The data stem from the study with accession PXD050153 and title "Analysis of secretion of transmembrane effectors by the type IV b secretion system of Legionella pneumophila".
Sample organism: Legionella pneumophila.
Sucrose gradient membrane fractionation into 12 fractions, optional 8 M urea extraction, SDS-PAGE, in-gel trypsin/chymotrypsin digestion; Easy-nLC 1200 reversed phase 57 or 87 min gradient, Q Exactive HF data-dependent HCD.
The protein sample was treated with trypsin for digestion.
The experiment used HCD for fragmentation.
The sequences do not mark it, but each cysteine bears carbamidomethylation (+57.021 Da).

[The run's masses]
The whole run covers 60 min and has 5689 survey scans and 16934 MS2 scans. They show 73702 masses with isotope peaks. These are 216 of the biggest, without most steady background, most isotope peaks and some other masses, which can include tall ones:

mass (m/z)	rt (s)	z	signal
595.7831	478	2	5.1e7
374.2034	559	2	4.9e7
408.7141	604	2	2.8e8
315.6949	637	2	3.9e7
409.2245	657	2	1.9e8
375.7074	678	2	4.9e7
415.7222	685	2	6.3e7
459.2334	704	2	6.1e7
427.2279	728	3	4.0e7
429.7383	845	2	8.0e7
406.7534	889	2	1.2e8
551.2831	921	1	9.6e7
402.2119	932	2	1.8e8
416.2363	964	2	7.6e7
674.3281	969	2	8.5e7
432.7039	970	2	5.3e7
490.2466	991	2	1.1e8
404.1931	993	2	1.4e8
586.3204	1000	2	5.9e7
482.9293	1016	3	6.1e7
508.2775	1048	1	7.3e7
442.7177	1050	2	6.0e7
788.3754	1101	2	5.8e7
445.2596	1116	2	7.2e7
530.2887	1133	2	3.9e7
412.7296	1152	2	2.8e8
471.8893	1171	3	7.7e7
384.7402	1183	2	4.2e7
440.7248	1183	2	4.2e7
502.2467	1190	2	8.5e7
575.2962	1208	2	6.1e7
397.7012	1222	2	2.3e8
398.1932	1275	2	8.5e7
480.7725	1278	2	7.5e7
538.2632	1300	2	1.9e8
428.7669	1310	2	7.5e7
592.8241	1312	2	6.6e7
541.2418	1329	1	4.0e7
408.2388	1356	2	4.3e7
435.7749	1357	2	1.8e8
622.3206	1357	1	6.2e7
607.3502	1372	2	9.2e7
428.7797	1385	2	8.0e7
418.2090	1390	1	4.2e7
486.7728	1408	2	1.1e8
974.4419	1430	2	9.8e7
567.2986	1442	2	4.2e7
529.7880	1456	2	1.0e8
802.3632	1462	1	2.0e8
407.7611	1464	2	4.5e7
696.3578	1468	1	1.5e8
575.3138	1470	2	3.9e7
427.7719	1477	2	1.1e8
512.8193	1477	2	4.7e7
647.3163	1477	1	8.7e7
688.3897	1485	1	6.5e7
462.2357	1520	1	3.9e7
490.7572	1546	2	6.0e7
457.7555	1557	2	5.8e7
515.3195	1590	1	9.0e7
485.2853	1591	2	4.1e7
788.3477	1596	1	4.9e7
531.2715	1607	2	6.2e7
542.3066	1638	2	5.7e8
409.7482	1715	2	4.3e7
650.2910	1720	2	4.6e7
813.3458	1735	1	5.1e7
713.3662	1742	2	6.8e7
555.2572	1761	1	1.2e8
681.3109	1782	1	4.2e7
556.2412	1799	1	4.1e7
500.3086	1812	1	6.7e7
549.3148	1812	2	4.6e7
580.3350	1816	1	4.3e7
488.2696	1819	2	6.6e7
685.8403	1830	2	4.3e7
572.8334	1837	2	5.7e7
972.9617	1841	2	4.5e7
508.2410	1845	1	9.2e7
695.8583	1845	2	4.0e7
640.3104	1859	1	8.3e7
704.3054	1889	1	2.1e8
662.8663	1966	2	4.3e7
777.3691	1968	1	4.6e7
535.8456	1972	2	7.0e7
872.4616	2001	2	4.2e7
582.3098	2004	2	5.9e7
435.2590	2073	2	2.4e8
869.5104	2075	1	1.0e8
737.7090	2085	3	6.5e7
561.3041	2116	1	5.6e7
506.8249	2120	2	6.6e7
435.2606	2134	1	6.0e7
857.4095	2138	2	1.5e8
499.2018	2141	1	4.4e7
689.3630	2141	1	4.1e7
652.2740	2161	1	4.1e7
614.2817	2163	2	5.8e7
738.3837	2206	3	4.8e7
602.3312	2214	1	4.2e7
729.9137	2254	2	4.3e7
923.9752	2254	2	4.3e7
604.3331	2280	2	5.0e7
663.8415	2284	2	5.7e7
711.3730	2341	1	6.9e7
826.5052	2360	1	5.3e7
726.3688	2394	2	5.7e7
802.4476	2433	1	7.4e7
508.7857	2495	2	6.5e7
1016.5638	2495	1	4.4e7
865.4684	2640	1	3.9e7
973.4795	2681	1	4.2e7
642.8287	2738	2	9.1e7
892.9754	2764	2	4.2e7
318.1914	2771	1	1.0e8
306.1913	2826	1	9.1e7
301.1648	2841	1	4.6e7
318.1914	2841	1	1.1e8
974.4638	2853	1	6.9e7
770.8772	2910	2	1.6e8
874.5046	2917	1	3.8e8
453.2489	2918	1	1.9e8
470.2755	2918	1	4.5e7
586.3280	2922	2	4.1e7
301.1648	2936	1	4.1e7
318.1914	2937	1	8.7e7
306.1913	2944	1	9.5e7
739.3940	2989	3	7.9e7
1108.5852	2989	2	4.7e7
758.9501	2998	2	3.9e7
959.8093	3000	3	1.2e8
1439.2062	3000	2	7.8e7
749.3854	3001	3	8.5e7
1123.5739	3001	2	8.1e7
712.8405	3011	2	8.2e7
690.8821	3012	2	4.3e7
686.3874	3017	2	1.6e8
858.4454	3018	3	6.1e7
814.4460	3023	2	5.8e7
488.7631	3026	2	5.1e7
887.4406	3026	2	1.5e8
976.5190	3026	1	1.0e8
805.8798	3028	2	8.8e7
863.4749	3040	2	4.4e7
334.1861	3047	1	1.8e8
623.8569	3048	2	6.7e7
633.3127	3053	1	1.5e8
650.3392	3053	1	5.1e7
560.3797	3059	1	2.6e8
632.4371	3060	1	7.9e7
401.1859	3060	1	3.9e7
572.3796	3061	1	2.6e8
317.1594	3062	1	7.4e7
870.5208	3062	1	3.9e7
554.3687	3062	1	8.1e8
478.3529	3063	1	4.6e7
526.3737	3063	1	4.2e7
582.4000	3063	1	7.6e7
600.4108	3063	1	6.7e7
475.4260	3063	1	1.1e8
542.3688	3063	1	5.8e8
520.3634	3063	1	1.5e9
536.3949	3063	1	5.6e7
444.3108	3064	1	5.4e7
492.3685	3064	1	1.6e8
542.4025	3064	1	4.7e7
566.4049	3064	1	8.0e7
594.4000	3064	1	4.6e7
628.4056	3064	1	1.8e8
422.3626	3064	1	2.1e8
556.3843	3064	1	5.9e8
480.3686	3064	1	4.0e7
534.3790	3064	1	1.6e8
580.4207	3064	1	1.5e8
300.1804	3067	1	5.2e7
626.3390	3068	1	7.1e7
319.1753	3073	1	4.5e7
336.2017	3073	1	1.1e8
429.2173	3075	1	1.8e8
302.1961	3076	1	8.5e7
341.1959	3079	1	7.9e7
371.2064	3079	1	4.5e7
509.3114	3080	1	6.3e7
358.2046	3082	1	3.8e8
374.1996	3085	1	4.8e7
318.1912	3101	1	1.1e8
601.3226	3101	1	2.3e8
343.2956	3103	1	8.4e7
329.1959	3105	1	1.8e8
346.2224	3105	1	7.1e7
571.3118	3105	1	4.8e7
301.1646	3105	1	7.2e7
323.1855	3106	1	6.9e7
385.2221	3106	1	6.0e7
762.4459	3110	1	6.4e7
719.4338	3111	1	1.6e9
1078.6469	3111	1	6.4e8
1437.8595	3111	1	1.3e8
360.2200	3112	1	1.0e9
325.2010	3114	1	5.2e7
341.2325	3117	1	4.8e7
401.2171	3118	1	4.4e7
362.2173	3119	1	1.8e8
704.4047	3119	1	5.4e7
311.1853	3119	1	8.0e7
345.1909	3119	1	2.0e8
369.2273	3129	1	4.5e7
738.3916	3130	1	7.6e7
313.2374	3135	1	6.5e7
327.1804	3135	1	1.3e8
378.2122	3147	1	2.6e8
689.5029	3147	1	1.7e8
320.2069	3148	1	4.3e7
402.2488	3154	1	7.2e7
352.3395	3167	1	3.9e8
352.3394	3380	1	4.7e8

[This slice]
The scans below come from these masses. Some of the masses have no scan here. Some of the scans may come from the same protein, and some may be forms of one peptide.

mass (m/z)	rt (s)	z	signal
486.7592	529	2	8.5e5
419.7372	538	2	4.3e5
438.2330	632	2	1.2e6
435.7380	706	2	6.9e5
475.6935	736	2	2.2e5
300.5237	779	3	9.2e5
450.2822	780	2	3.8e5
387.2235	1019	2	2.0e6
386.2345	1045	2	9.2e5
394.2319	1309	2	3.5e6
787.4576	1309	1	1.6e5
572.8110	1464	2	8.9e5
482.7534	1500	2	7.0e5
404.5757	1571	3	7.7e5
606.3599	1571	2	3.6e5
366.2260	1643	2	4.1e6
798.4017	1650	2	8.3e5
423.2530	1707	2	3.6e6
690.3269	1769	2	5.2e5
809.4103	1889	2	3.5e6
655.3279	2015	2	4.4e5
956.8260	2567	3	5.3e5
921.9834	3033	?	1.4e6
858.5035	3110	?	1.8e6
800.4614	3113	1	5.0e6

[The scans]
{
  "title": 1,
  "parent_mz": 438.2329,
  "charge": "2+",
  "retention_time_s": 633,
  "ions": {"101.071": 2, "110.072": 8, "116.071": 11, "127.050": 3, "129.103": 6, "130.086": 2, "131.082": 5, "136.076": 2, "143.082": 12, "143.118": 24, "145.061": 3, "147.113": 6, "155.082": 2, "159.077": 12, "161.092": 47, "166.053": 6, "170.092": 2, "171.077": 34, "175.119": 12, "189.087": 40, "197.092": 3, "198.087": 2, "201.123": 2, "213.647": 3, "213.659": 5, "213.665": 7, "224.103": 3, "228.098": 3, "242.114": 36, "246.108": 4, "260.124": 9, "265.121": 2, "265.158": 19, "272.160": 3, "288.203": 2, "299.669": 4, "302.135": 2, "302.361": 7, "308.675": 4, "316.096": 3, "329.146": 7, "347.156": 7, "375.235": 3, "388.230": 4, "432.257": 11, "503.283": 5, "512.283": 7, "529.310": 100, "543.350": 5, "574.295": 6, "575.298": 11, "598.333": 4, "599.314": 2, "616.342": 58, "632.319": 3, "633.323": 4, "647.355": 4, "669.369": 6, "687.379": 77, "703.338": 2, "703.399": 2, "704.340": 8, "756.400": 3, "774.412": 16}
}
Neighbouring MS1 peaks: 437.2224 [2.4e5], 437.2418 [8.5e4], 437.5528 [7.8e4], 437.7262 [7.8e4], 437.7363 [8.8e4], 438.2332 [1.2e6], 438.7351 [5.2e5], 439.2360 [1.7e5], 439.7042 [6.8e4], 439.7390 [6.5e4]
Possible sequences: {"TSASPGSLR": 0.99}
Annotated peaks: internal GS-H2O = 127.050, internal SA-CO = 131.082, internal GS = 145.061, internal PG = 155.082, internal SA = 159.077, a2 = 161.092, b2-H2O = 171.077, y1 = 175.119, b2 = 189.087, internal SL = 201.123, internal SAS-H2O = 228.098, b3-H2O = 242.114, internal SAS = 246.108, b3 = 260.124, y5++ = 265.158, y2 = 288.203, y6-H2O++ = 299.669, y6++ = 308.675, b4-H2O = 329.146, b4 = 347.156, y3 = 375.235, y4 = 432.257, y5-NH3 = 512.283, y5 = 529.310, y6-H2O = 598.333, y6-NH3 = 599.314, y6 = 616.342, y7-H2O = 669.369, y7 = 687.379, y8-H2O = 756.400, y8 = 774.412

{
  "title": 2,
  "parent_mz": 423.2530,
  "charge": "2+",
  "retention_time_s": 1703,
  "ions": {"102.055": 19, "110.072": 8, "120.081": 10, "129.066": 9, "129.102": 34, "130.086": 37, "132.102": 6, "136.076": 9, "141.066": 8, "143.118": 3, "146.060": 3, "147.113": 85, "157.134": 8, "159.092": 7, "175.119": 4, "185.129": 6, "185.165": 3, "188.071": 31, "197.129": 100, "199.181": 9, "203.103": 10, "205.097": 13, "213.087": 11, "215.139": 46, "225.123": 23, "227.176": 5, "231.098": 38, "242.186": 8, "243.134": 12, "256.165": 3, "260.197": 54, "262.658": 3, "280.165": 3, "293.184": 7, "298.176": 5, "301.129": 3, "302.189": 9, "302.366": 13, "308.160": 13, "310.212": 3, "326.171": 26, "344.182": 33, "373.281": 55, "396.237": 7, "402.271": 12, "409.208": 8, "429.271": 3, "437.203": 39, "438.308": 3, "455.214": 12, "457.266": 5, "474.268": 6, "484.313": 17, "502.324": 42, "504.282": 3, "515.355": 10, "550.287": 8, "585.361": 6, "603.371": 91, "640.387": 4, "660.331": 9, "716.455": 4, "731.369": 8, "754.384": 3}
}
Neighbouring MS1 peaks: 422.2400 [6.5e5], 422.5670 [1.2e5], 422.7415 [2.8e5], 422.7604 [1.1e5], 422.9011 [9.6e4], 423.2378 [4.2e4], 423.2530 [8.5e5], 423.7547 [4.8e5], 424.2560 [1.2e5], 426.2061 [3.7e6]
Possible sequences: {"ELTELLK": 0.99}
Annotated peaks: a1 = 102.055, y1-H2O = 129.102, y1-NH3 = 130.086, y1 = 147.113, internal LL-CO = 199.181, internal TE-CO = 203.103, internal TE-H2O = 213.087, a2 = 215.139, b2-H2O = 225.123, internal LL = 227.176, internal TE = 231.098, y2-H2O = 242.186, b2 = 243.134, y2 = 260.197, y5-H2O++ = 293.184, y5++ = 302.189, b3-H2O = 326.171, b3 = 344.182, y3 = 373.281, b4-H2O = 455.214, internal LTEL = 457.266, y4-H2O = 484.313, y4 = 502.324, y5-H2O = 585.361, y5 = 603.371, y6 = 716.455

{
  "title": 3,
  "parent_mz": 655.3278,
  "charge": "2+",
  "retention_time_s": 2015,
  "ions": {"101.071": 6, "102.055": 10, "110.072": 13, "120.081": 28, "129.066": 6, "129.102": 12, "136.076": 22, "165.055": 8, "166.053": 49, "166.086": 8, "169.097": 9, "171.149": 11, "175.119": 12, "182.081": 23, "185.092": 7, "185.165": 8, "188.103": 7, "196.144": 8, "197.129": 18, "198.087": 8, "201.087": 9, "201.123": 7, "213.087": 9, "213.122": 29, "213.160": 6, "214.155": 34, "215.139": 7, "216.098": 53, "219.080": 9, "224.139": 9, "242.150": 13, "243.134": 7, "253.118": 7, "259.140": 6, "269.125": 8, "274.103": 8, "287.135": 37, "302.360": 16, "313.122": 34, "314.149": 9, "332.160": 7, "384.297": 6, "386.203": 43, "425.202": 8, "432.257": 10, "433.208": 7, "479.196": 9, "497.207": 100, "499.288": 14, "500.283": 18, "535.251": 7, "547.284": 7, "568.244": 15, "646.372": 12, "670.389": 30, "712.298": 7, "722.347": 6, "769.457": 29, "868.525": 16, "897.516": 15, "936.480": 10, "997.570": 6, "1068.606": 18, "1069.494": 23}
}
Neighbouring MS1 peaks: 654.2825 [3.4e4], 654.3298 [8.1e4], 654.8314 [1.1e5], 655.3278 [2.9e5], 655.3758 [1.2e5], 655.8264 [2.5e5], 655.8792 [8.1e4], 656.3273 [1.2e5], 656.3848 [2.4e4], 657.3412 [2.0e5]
Possible sequences: {"NTAVIVGSAPSFM(ox)": 0.99}
Annotated peaks: y1-CH4SO = 102.055, immonium F = 120.081, y1 = 166.053, internal AP = 169.097, internal PS = 185.092, internal VI-CO = 185.165, a2 = 188.103, b2-H2O = 198.087, internal VI = 213.160, b2 = 216.098, a3 = 259.140, b3-H2O = 269.125, b3 = 287.135, y2 = 313.122, internal PSF-H2O = 314.149, internal PSF = 332.160, b4 = 386.203, y4-CH4SO = 433.208, y4-H2O = 479.196, y4 = 497.207, b5 = 499.288, y5 = 568.244, y7 = 712.298

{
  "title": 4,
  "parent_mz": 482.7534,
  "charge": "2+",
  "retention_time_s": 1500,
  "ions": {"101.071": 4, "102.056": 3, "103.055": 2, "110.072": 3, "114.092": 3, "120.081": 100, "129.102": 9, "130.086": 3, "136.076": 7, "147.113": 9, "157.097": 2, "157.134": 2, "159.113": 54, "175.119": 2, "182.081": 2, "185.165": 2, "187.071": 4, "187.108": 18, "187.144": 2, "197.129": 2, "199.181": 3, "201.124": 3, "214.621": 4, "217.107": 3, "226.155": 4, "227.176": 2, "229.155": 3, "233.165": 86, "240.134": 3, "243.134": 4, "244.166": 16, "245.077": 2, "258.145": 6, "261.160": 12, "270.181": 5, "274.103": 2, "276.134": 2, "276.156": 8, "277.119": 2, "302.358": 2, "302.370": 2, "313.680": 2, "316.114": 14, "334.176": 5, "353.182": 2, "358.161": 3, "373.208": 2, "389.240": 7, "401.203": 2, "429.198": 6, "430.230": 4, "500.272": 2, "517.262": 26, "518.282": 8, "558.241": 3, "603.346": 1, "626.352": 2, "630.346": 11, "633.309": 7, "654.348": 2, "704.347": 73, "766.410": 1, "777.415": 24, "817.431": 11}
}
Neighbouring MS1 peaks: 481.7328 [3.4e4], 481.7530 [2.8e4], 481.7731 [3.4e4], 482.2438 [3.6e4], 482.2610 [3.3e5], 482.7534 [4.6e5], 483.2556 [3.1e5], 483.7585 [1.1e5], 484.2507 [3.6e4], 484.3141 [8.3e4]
Possible sequences: {"FIADELEK": 0.99}
Annotated peaks: immonium E = 102.056, immonium F = 120.081, y1-H2O = 129.102, y1-NH3 = 130.086, y1 = 147.113, internal AD = 187.071, a2 = 233.165, internal EL = 243.134, internal DE = 245.077, y2-H2O = 258.145, b2 = 261.160, y2 = 276.156, internal ADE = 316.114, internal DEL = 358.161, y3 = 389.240, internal IADE = 429.198, y4-H2O = 500.272, y4 = 518.282, y5 = 633.309, y6 = 704.347, y7 = 817.431

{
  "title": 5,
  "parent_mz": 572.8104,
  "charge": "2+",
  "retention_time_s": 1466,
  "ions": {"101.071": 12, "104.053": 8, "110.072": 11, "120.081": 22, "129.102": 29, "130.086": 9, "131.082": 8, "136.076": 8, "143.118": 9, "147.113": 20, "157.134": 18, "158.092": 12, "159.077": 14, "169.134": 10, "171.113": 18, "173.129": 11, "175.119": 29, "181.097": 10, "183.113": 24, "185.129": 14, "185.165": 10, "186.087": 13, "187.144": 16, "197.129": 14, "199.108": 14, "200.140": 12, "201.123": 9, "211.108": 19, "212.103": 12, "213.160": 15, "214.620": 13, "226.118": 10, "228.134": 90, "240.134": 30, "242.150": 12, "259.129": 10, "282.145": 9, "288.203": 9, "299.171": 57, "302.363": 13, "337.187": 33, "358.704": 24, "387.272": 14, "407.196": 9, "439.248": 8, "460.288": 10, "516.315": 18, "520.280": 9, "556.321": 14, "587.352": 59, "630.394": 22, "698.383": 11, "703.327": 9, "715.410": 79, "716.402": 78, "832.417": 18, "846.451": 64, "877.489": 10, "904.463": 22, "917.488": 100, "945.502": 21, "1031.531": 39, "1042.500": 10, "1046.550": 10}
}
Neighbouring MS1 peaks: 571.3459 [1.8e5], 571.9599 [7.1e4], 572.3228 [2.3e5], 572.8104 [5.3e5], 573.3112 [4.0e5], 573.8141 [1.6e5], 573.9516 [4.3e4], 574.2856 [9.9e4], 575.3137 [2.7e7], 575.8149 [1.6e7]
Possible sequences: {"INAMQAEVIR": 0.99}
Annotated peaks: immonium Q = 101.071, immonium M = 104.053, y1-NH3 = 158.092, y1 = 175.119, internal VI-CO = 185.165, internal NA = 186.087, a2 = 200.140, b2-NH3 = 211.108, internal VI = 213.160, b2 = 228.134, b3-NH3 = 282.145, y2 = 288.203, b3 = 299.171, y3 = 387.272, y4 = 516.315, y5 = 587.352, y6-NH3 = 698.383, y6 = 715.410, y7 = 846.451, y8 = 917.488, y9 = 1031.531

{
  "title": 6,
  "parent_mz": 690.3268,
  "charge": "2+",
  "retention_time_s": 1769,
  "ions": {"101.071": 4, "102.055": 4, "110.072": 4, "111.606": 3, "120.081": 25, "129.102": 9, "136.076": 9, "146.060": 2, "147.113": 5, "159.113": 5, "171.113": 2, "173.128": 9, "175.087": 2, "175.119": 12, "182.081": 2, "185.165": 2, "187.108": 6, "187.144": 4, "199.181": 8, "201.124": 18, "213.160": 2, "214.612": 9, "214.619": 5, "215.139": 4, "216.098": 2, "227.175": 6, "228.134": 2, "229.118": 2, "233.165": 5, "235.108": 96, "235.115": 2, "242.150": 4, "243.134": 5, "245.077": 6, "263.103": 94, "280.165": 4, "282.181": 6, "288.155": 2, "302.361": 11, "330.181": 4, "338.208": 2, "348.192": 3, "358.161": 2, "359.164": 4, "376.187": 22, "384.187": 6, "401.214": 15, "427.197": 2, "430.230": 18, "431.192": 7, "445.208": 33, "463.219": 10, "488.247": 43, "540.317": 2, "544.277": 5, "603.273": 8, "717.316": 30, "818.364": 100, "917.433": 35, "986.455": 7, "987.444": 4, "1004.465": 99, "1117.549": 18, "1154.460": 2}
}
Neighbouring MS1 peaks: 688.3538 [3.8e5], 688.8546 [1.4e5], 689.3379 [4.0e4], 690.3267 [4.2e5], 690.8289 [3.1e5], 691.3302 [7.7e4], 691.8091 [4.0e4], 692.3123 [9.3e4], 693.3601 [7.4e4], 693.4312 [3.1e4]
Possible sequences: {"DFLSVTNDSPER": 0.99}
Annotated peaks: immonium E = 102.055, immonium F = 120.081, internal SV-CO = 159.113, internal LS-CO = 173.128, y1 = 175.119, internal SV = 187.108, internal LS = 201.124, internal TN = 216.098, a2 = 235.108, b2 = 263.103, internal SVT = 288.155, a3 = 348.192, y6++ = 359.164, b3 = 376.187, y3-NH3 = 384.187, y3 = 401.214, b4-H2O = 445.208, b4 = 463.219, y4 = 488.247, b5-H2O = 544.277, y5 = 603.273, y6 = 717.316, y7 = 818.364, y8 = 917.433, y9-H2O = 986.455, y9-NH3 = 987.444, y9 = 1004.465, y10 = 1117.549

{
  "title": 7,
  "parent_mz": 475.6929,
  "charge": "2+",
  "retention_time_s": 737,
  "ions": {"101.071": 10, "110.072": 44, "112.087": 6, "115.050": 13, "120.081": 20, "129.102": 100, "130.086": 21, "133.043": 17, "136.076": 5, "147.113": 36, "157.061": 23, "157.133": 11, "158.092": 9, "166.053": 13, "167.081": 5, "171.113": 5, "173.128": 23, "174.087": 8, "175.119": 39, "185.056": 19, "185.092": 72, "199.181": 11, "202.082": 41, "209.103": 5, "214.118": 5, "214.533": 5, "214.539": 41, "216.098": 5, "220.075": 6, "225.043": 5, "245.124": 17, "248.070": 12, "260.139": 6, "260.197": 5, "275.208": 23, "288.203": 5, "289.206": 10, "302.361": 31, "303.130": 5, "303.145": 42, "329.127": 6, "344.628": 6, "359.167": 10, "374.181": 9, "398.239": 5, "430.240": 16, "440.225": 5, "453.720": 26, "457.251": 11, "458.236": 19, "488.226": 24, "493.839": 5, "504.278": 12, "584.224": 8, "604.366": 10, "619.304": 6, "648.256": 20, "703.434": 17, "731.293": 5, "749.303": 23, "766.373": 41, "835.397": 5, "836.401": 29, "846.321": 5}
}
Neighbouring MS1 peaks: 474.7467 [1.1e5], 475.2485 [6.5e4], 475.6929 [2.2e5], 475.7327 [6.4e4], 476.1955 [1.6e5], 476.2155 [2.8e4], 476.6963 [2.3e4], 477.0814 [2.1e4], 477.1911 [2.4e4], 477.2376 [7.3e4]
Possible sequences: {"SNTCNAHF": 0.99}
Annotated peaks: immonium H = 110.072, immonium F = 120.081, immonium C(cam) = 133.043, a2 = 174.087, b2-NH3 = 185.056, b2 = 202.082, b3 = 303.130, y2 = 303.145, y3 = 374.181, y4 = 488.226, y5 = 648.256, y6-H2O = 731.293, y6 = 749.303, y7-NH3 = 846.321

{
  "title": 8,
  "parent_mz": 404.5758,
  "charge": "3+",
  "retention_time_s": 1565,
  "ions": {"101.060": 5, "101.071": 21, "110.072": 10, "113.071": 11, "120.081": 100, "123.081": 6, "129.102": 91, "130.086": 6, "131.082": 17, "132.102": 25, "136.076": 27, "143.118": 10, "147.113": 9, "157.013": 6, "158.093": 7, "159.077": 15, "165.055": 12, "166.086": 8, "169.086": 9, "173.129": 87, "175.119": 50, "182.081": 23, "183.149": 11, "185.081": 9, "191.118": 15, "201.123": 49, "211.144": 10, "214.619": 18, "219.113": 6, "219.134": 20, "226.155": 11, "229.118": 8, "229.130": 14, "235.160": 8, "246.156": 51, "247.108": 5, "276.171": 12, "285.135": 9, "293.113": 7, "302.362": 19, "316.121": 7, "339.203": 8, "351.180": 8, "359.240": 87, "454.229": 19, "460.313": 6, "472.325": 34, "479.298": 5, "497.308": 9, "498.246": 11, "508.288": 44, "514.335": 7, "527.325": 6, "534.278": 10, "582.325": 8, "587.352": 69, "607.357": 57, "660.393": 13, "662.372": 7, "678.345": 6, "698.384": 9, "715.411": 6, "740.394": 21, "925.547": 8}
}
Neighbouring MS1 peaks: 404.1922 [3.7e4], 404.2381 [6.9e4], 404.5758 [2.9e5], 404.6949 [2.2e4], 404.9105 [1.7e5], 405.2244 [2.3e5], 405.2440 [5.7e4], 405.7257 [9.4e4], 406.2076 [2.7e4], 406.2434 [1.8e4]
Possible sequences: {"GTKPLQDLIAR": 0.99}
Annotated peaks: immonium Q = 101.071, a2 = 131.082, y1-NH3 = 158.093, b2 = 159.077, y1 = 175.119, y2-NH3 = 229.130, y2 = 246.156, internal PLQ = 339.203, y3 = 359.240, internal PLQD = 454.229, y4 = 472.325, b5-H2O = 479.298, b5 = 497.308, y9++ = 527.325, y5 = 587.352, b6-H2O = 607.357, y6-NH3 = 698.384, y6 = 715.411, b7 = 740.394, y8 = 925.547

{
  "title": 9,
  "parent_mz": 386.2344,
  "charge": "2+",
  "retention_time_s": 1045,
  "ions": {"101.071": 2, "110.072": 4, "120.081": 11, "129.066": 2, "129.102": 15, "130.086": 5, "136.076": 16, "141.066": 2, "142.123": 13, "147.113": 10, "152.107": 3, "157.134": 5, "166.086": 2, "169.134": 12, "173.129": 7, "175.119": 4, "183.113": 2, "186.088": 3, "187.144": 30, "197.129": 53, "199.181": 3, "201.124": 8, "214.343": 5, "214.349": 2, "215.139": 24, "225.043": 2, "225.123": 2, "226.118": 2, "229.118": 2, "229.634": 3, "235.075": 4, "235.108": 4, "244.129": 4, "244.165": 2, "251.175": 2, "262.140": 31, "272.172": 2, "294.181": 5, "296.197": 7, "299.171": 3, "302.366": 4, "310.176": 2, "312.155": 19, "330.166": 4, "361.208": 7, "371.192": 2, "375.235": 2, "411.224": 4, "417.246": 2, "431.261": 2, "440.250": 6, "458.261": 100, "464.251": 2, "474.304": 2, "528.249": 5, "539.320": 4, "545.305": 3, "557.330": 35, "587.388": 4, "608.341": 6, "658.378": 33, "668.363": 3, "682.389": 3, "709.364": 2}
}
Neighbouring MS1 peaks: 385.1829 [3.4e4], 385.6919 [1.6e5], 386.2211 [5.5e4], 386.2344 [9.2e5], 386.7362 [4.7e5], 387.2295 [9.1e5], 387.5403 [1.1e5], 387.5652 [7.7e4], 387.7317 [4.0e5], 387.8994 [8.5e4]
Possible sequences: {"ITVPVDK": 0.99}
Annotated peaks: y1-H2O = 129.102, y1-NH3 = 130.086, y1 = 147.113, internal TV-CO = 173.129, internal TV-H2O = 183.113, a2 = 187.144, b2-H2O = 197.129, internal TV = 201.124, b2 = 215.139, y4++ = 229.634, y2-H2O = 244.129, y2 = 262.140, b3-H2O = 296.197, internal PVD = 312.155, y3 = 361.208, internal VPVD = 411.224, y4-H2O = 440.250, y4 = 458.261, y5-H2O = 539.320, y5 = 557.330, y6 = 658.378

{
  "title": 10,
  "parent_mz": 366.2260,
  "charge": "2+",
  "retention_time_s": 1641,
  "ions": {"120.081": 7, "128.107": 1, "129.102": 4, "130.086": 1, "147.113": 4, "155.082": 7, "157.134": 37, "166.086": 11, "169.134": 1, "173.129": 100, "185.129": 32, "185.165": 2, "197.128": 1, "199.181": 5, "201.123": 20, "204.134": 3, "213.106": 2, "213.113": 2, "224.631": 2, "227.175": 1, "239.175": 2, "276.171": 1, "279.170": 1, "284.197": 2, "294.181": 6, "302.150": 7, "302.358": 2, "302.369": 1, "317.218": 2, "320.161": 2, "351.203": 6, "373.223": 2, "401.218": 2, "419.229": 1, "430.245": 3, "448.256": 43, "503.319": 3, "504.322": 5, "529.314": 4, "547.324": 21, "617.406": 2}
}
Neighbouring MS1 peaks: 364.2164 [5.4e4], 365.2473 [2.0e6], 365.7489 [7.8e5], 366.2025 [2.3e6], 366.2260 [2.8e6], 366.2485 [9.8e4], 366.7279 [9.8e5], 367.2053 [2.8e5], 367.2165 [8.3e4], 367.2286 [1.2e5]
Possible sequences: {"ALVPGFK": 0.99}
Annotated peaks: immonium F = 120.081, y1-H2O = 129.102, y1-NH3 = 130.086, y1 = 147.113, internal PG = 155.082, a2 = 157.134, internal VP-CO = 169.134, b2 = 185.129, internal VP = 197.128, y4++ = 224.631, y2-H2O = 276.171, b3 = 284.197, y2 = 294.181, internal PGF = 302.150, y3 = 351.203, internal VPGF = 401.218, y4-H2O = 430.245, y4 = 448.256, y5 = 547.324

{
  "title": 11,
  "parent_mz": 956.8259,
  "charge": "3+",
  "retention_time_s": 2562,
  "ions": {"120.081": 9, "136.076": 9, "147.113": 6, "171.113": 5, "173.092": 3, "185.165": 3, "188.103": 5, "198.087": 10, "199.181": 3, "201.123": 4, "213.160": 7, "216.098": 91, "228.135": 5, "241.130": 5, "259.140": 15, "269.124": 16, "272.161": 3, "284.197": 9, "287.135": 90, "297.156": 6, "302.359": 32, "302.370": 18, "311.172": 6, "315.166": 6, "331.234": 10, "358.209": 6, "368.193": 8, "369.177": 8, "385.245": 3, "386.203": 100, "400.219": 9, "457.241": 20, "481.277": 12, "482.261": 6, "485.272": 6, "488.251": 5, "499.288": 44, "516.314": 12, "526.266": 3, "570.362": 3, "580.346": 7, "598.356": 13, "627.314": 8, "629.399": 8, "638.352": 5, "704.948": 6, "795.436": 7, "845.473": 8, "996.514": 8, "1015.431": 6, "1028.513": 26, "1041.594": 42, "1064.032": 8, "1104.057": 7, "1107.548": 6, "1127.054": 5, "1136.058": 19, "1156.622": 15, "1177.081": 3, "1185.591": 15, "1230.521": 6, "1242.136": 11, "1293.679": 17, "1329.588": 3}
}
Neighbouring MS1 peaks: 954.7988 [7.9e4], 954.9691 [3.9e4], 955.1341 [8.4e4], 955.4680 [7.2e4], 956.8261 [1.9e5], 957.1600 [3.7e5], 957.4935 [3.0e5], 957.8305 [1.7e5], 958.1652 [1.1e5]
Compared with scan 3, the neutral mass is about 1558.81 Da heavier. The peaks in common include that scan's b2, b3, b4 and b5.
Possible sequences: {"NTAVIVGSAPSFM(ox)NGIHDPVSELGQLAK": 0.99}
Annotated peaks: immonium F = 120.081, y1 = 147.113, internal AV = 171.113, internal TA = 173.092, internal VI-CO = 185.165, a2 = 188.103, b2-H2O = 198.087, y2-NH3 = 201.123, internal VI = 213.160, b2 = 216.098, a3 = 259.140, b3-H2O = 269.124, internal TAV = 272.161, internal AVI = 284.197, b3 = 287.135, internal VGSA = 315.166, y3 = 331.234, a4 = 358.209, b4-H2O = 368.193, b4-NH3 = 369.177, internal TAVI = 385.245, b4 = 386.203, b5-H2O = 481.277, b5-NH3 = 482.261, b5 = 499.288, y5 = 516.314, a6 = 570.362, b6-H2O = 580.346, b6 = 598.356, y6 = 629.399, b7-NH3 = 638.352, b9-H2O = 795.436, y8 = 845.473, y19-CH4SO++ = 996.514, y19++ = 1028.513, y10 = 1041.594, y20++ = 1064.032, y22-CH4SO++ = 1104.057, y21++ = 1107.548, y22-H2O++ = 1127.054, y22++ = 1136.058, y11 = 1156.622, b23++ = 1177.081, y23++ = 1185.591, y24++ = 1242.136, y12 = 1293.679

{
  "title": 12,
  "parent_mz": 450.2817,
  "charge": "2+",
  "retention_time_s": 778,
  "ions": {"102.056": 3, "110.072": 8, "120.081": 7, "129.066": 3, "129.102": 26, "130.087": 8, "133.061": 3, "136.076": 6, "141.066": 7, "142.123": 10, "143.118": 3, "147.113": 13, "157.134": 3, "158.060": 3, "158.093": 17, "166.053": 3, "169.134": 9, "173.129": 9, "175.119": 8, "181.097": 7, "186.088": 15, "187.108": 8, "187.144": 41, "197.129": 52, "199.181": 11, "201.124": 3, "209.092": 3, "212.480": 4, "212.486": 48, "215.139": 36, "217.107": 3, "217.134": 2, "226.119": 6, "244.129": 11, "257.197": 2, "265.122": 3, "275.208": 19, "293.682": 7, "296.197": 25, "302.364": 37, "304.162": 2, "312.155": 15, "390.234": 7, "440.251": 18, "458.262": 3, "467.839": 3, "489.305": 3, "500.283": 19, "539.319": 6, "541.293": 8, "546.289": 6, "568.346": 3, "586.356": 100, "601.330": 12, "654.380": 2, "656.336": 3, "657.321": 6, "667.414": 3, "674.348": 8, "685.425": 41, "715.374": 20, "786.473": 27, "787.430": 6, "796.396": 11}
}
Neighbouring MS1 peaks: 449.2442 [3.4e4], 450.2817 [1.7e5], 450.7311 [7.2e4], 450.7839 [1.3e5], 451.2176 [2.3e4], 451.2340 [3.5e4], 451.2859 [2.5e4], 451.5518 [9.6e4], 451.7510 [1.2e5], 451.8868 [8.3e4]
Against scan 9, this peptide measures about 128.09 Da heavier. Shared peaks include scan 9's b2 and y1. Moved by the same mass, divided by the ion's charge: that scan's y2 to 390.234 (y3 here), y3 to 489.305 (y4 here), y4 to 586.356 (y5 here), y4++ to 293.682 (y5++ here), y5 to 685.425 (y6 here).
Possible sequences: {"ITVPVDKK": 0.99}
Annotated peaks: y1-H2O = 129.102, y1-NH3 = 130.087, y1 = 147.113, internal TV-CO = 173.129, a2 = 187.144, b2-H2O = 197.129, internal TV = 201.124, b2 = 215.139, internal DK = 244.129, y2-H2O = 257.197, y2 = 275.208, y5++ = 293.682, b3-H2O = 296.197, internal PVD = 312.155, y3 = 390.234, internal PVDK = 440.251, y4 = 489.305, y5-H2O = 568.346, y5 = 586.356, y6-H2O = 667.414, y6 = 685.425, y7 = 786.473

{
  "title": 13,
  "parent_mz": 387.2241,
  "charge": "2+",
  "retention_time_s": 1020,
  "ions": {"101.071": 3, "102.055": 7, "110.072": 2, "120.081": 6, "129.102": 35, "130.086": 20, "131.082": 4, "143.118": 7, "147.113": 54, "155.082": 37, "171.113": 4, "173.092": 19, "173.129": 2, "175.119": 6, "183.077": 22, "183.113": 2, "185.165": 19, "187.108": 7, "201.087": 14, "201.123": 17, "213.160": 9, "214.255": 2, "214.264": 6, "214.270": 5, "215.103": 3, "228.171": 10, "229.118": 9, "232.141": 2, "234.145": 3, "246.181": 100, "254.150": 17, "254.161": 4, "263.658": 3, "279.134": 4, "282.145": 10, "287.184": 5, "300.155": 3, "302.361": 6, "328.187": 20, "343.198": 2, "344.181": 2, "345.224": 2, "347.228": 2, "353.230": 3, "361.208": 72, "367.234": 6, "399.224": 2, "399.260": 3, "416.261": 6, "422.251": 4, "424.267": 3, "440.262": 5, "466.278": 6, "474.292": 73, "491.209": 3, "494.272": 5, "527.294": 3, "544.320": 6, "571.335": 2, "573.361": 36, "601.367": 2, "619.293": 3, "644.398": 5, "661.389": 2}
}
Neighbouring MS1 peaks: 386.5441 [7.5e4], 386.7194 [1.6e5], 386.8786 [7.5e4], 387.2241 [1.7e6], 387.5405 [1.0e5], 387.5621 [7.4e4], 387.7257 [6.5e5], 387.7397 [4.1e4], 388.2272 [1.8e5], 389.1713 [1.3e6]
Possible sequences: {"EAVIDVK": 0.99}
Annotated peaks: a1 = 102.055, y1-H2O = 129.102, y1-NH3 = 130.086, internal AV-CO = 143.118, y1 = 147.113, internal AV = 171.113, a2 = 173.092, b2-H2O = 183.077, internal VI-CO = 185.165, internal DV-CO = 187.108, b2 = 201.087, internal ID-CO = 201.123, internal VI = 213.160, internal DV = 215.103, y2-H2O = 228.171, internal ID = 229.118, y2 = 246.181, b3-H2O = 282.145, y5++ = 287.184, b3 = 300.155, internal VID = 328.187, y3-H2O = 343.198, y3-NH3 = 344.181, y3 = 361.208, internal AVID = 399.224, y4 = 474.292, y5 = 573.361, y6 = 644.398

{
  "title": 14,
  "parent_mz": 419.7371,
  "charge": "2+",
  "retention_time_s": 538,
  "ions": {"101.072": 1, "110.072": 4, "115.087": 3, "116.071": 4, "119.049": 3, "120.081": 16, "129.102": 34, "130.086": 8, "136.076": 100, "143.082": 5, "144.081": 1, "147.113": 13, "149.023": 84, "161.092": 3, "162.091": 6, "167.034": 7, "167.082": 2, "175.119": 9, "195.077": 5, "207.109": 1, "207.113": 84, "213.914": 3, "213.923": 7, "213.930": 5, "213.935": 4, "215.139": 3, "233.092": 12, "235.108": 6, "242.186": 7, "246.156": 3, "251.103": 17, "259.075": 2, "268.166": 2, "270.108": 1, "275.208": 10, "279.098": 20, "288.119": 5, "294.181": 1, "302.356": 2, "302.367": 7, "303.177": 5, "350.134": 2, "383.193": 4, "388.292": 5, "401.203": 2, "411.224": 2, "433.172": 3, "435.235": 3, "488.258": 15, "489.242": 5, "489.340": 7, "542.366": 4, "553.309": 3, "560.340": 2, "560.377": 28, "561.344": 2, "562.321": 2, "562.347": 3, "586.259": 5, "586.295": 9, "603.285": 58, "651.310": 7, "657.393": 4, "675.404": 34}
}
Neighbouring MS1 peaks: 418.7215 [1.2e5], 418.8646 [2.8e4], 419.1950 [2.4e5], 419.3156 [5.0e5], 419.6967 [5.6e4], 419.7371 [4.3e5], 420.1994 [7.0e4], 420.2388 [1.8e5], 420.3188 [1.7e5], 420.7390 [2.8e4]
Possible sequences: {"YDATLKK": 0.99}
Annotated peaks: y1-H2O = 129.102, y1-NH3 = 130.086, immonium Y = 136.076, y1 = 147.113, a2 = 251.103, internal DAT-H2O = 270.108, y2 = 275.208, b2 = 279.098, internal DAT = 288.119, b3 = 350.134, y3 = 388.292, internal DATL = 401.203, p-NH3++ = 411.224, b4-H2O = 433.172, y4 = 489.340, y5-H2O = 542.366, y5 = 560.377, y6-H2O = 657.393, y6 = 675.404

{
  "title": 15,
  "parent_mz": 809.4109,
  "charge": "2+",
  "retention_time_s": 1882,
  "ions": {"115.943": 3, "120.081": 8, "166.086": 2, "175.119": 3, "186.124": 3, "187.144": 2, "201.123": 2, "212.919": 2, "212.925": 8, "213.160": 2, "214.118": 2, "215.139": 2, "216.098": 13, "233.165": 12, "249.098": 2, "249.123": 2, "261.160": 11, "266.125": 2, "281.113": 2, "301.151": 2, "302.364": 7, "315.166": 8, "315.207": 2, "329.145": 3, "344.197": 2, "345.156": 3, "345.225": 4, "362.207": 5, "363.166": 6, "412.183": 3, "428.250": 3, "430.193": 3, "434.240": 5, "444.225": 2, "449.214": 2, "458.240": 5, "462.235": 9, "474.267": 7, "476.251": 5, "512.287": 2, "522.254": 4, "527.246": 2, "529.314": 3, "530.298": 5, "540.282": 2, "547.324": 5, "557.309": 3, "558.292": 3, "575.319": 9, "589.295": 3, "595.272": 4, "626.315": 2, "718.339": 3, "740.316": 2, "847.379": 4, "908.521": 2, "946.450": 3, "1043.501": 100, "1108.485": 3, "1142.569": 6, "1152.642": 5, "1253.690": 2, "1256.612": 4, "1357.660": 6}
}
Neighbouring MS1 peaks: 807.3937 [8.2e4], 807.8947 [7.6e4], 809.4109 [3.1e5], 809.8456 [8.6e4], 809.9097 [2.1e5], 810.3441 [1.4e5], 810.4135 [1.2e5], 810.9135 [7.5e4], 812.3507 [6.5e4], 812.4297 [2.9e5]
Possible sequences: {"IFTNVPVEEDEGLR": 0.99}
Annotated peaks: immonium F = 120.081, y1 = 175.119, internal NV-CO = 186.124, internal NV = 214.118, internal TN = 216.098, a2 = 233.165, internal FT = 249.123, b2 = 261.160, internal TNV = 315.166, b3-H2O = 344.197, internal FTN-H2O = 345.156, y3 = 345.225, b3 = 362.207, internal FTN = 363.166, b4-H2O = 458.240, internal FTNV = 462.235, y4 = 474.267, b4 = 476.251, y9++ = 522.254, a5 = 547.324, b5-H2O = 557.309, b5-NH3 = 558.292, b5 = 575.319, y5 = 589.295, y6 = 718.339, y7 = 847.379, y8 = 946.450, y9 = 1043.501, y10 = 1142.569, y11 = 1256.612, y12 = 1357.660

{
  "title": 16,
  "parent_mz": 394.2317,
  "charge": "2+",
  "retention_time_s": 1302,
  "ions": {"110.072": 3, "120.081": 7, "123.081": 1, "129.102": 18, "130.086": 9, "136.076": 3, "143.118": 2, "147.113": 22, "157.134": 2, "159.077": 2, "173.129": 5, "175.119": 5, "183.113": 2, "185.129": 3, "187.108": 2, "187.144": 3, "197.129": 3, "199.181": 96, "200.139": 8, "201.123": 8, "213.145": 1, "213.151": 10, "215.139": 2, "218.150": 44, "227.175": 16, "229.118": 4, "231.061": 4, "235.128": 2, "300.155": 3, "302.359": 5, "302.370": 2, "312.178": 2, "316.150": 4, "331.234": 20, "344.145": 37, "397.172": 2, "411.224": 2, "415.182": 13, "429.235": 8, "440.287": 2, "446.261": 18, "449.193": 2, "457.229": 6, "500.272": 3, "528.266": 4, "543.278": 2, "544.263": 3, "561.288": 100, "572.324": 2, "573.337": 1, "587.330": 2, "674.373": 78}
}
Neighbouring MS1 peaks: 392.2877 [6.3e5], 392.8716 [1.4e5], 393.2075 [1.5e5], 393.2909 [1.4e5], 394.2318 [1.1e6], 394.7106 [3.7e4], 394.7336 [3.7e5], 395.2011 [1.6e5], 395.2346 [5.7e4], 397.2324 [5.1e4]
Possible sequences: {"LLDDIAK": 0.99}
Annotated peaks: y1-H2O = 129.102, y1-NH3 = 130.086, y1 = 147.113, internal IA-CO = 157.134, internal IA = 185.129, a2 = 199.181, y2-H2O = 200.139, y2-NH3 = 201.123, y2 = 218.150, b2 = 227.175, internal LD = 229.118, internal DD = 231.061, internal DIA = 300.155, y3 = 331.234, internal LDD = 344.145, internal DDIA = 415.182, y4-NH3 = 429.235, y4 = 446.261, b4 = 457.229, y5-H2O = 543.278, y5-NH3 = 544.263, y5 = 561.288, y6 = 674.373

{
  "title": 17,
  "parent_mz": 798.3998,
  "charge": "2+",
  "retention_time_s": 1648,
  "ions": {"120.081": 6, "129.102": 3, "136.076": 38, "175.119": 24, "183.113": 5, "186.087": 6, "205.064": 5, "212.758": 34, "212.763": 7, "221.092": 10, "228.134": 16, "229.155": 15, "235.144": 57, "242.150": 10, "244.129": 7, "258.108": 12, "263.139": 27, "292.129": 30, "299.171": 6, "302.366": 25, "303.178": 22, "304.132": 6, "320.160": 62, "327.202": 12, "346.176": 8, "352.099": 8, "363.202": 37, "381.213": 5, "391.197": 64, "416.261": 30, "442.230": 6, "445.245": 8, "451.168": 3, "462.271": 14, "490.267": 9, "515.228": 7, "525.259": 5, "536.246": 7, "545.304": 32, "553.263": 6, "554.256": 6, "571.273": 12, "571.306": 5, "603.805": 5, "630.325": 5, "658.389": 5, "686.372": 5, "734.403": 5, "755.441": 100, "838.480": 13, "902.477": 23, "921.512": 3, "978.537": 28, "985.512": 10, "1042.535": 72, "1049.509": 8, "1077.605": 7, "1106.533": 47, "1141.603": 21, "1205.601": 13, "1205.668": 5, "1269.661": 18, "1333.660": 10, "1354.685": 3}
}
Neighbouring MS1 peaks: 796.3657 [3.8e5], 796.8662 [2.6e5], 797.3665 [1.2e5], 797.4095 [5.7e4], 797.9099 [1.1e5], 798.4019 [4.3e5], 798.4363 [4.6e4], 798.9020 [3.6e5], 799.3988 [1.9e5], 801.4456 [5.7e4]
Possible sequences: {"VYGAVGM(ox)M(ox)PIELQR": 0.99}
Annotated peaks: immonium Y = 136.076, y1 = 175.119, internal GM(ox) = 205.064, internal YG = 221.092, internal GAV = 228.134, a2 = 235.144, internal LQ = 242.150, b2 = 263.139, internal YGA = 292.129, y2 = 303.178, internal VGM(ox) = 304.132, b3 = 320.160, internal GM(ox)M(ox) = 352.099, a4 = 363.202, b4 = 391.197, y3 = 416.261, internal VGM(ox)M(ox) = 451.168, a5 = 462.271, b5 = 490.267, y8++ = 525.259, y4 = 545.304, b7-CH4SO = 630.325, y5 = 658.389, y6 = 755.441, y7-CH4SO = 838.480, y7 = 902.477, y8-CH4SO = 985.512, y9-CH4SO = 1042.535, y8 = 1049.509, y9 = 1106.533, y10-CH4SO = 1141.603, y10 = 1205.601, y12-CH4SO = 1269.661, y12 = 1333.660

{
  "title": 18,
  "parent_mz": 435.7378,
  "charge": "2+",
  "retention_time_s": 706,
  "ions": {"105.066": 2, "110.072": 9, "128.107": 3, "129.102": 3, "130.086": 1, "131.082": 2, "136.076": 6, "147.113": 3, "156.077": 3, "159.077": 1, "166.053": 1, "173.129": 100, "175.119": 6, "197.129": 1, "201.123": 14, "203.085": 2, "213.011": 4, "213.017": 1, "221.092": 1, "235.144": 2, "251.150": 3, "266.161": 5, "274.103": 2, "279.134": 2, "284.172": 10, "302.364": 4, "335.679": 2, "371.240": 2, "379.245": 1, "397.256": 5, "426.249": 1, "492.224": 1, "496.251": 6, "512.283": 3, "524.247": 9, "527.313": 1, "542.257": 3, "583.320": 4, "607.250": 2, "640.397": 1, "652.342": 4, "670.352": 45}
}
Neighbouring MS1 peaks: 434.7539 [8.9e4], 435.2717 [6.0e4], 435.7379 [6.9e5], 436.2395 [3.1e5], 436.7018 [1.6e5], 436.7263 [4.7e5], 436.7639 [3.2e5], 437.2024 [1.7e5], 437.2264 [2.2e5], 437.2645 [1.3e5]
Possible sequences: {"SISADLHK": 0.99}
Annotated peaks: immonium H = 110.072, y1-H2O = 129.102, y1-NH3 = 130.086, internal SA-CO = 131.082, y1 = 147.113, internal SA = 159.077, a2 = 173.129, b2 = 201.123, internal LH = 251.150, y2-H2O = 266.161, internal SAD = 274.103, y2 = 284.172, y6++ = 335.679, y3-H2O = 379.245, y3 = 397.256, y4 = 512.283, y5 = 583.320, y6-H2O = 652.342, y6 = 670.352

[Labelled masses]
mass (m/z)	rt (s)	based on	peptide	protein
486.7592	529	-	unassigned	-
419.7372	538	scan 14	YDATLKK	Lipoprotein (A0AAN5Q350)
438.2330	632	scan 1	TSASPGSLR	lpg2176
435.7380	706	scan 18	SISADLHK	lpg2176 (or a close relative)
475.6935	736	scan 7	SNTCNAHF	lpg2176 (or a close relative)
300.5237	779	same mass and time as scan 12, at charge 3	ITVPVDKK	lpg2176 (or a close relative)
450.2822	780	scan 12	ITVPVDKK	lpg2176 (or a close relative)
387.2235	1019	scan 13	EAVIDVK	lpg2176 (or a close relative)
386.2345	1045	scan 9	ITVPVDK	lpg2176 (or a close relative)
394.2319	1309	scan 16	LLDDIAK	Lipoprotein (A0AAN5Q350)
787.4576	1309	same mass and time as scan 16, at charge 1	LLDDIAK	Lipoprotein (A0AAN5Q350)
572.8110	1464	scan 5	INAMQAEVIR	lpg2176 (or a close relative)
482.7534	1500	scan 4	FIADELEK	lpg2176 (or a close relative)
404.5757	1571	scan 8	GTKPLQDLIAR	Lipoprotein (A0AAN5Q350)
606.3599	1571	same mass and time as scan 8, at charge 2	GTKPLQDLIAR	Lipoprotein (A0AAN5Q350)
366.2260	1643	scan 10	ALVPGFK	Lipoprotein (A0AAN5Q350)
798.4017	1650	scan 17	VYGAVGM(ox)M(ox)PIELQR	lpg2176
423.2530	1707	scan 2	ELTELLK	lpg2176 (or a close relative)
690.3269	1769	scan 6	DFLSVTNDSPER	lpg2176 (or a close relative)
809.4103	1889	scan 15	IFTNVPVEEDEGLR	lpg2176
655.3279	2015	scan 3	NTAVIVGSAPSFM(ox)	lpg2176
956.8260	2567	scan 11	NTAVIVGSAPSFM(ox)NGIHDPVSELGQLAK	lpg2176
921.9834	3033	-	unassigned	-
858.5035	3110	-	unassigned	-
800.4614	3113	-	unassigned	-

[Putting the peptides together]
- Scans 1, 2, 3, 4, 5, 6, 7, 9, 11, 12, 13, 15, 17 and 18: 14 peptides of Probable sphingosine-1-phosphate lyase (lpg2176, Q5ZTI6). These scans cover residues 133-144, 166-172, 191-200, 267-274, 290-317, 353-360, 471-485, 523-529, 543-556 and 570-592 of its 601 residues. 9 of the peptides could also come from a close relative.
- Scans 8, 10, 14 and 16: 4 peptides of Lipoprotein (JBJ86_06510, A0AAN5Q350). These scans cover residues 33-39, 132-138, 167-177 and 183-189 of its 401 residues.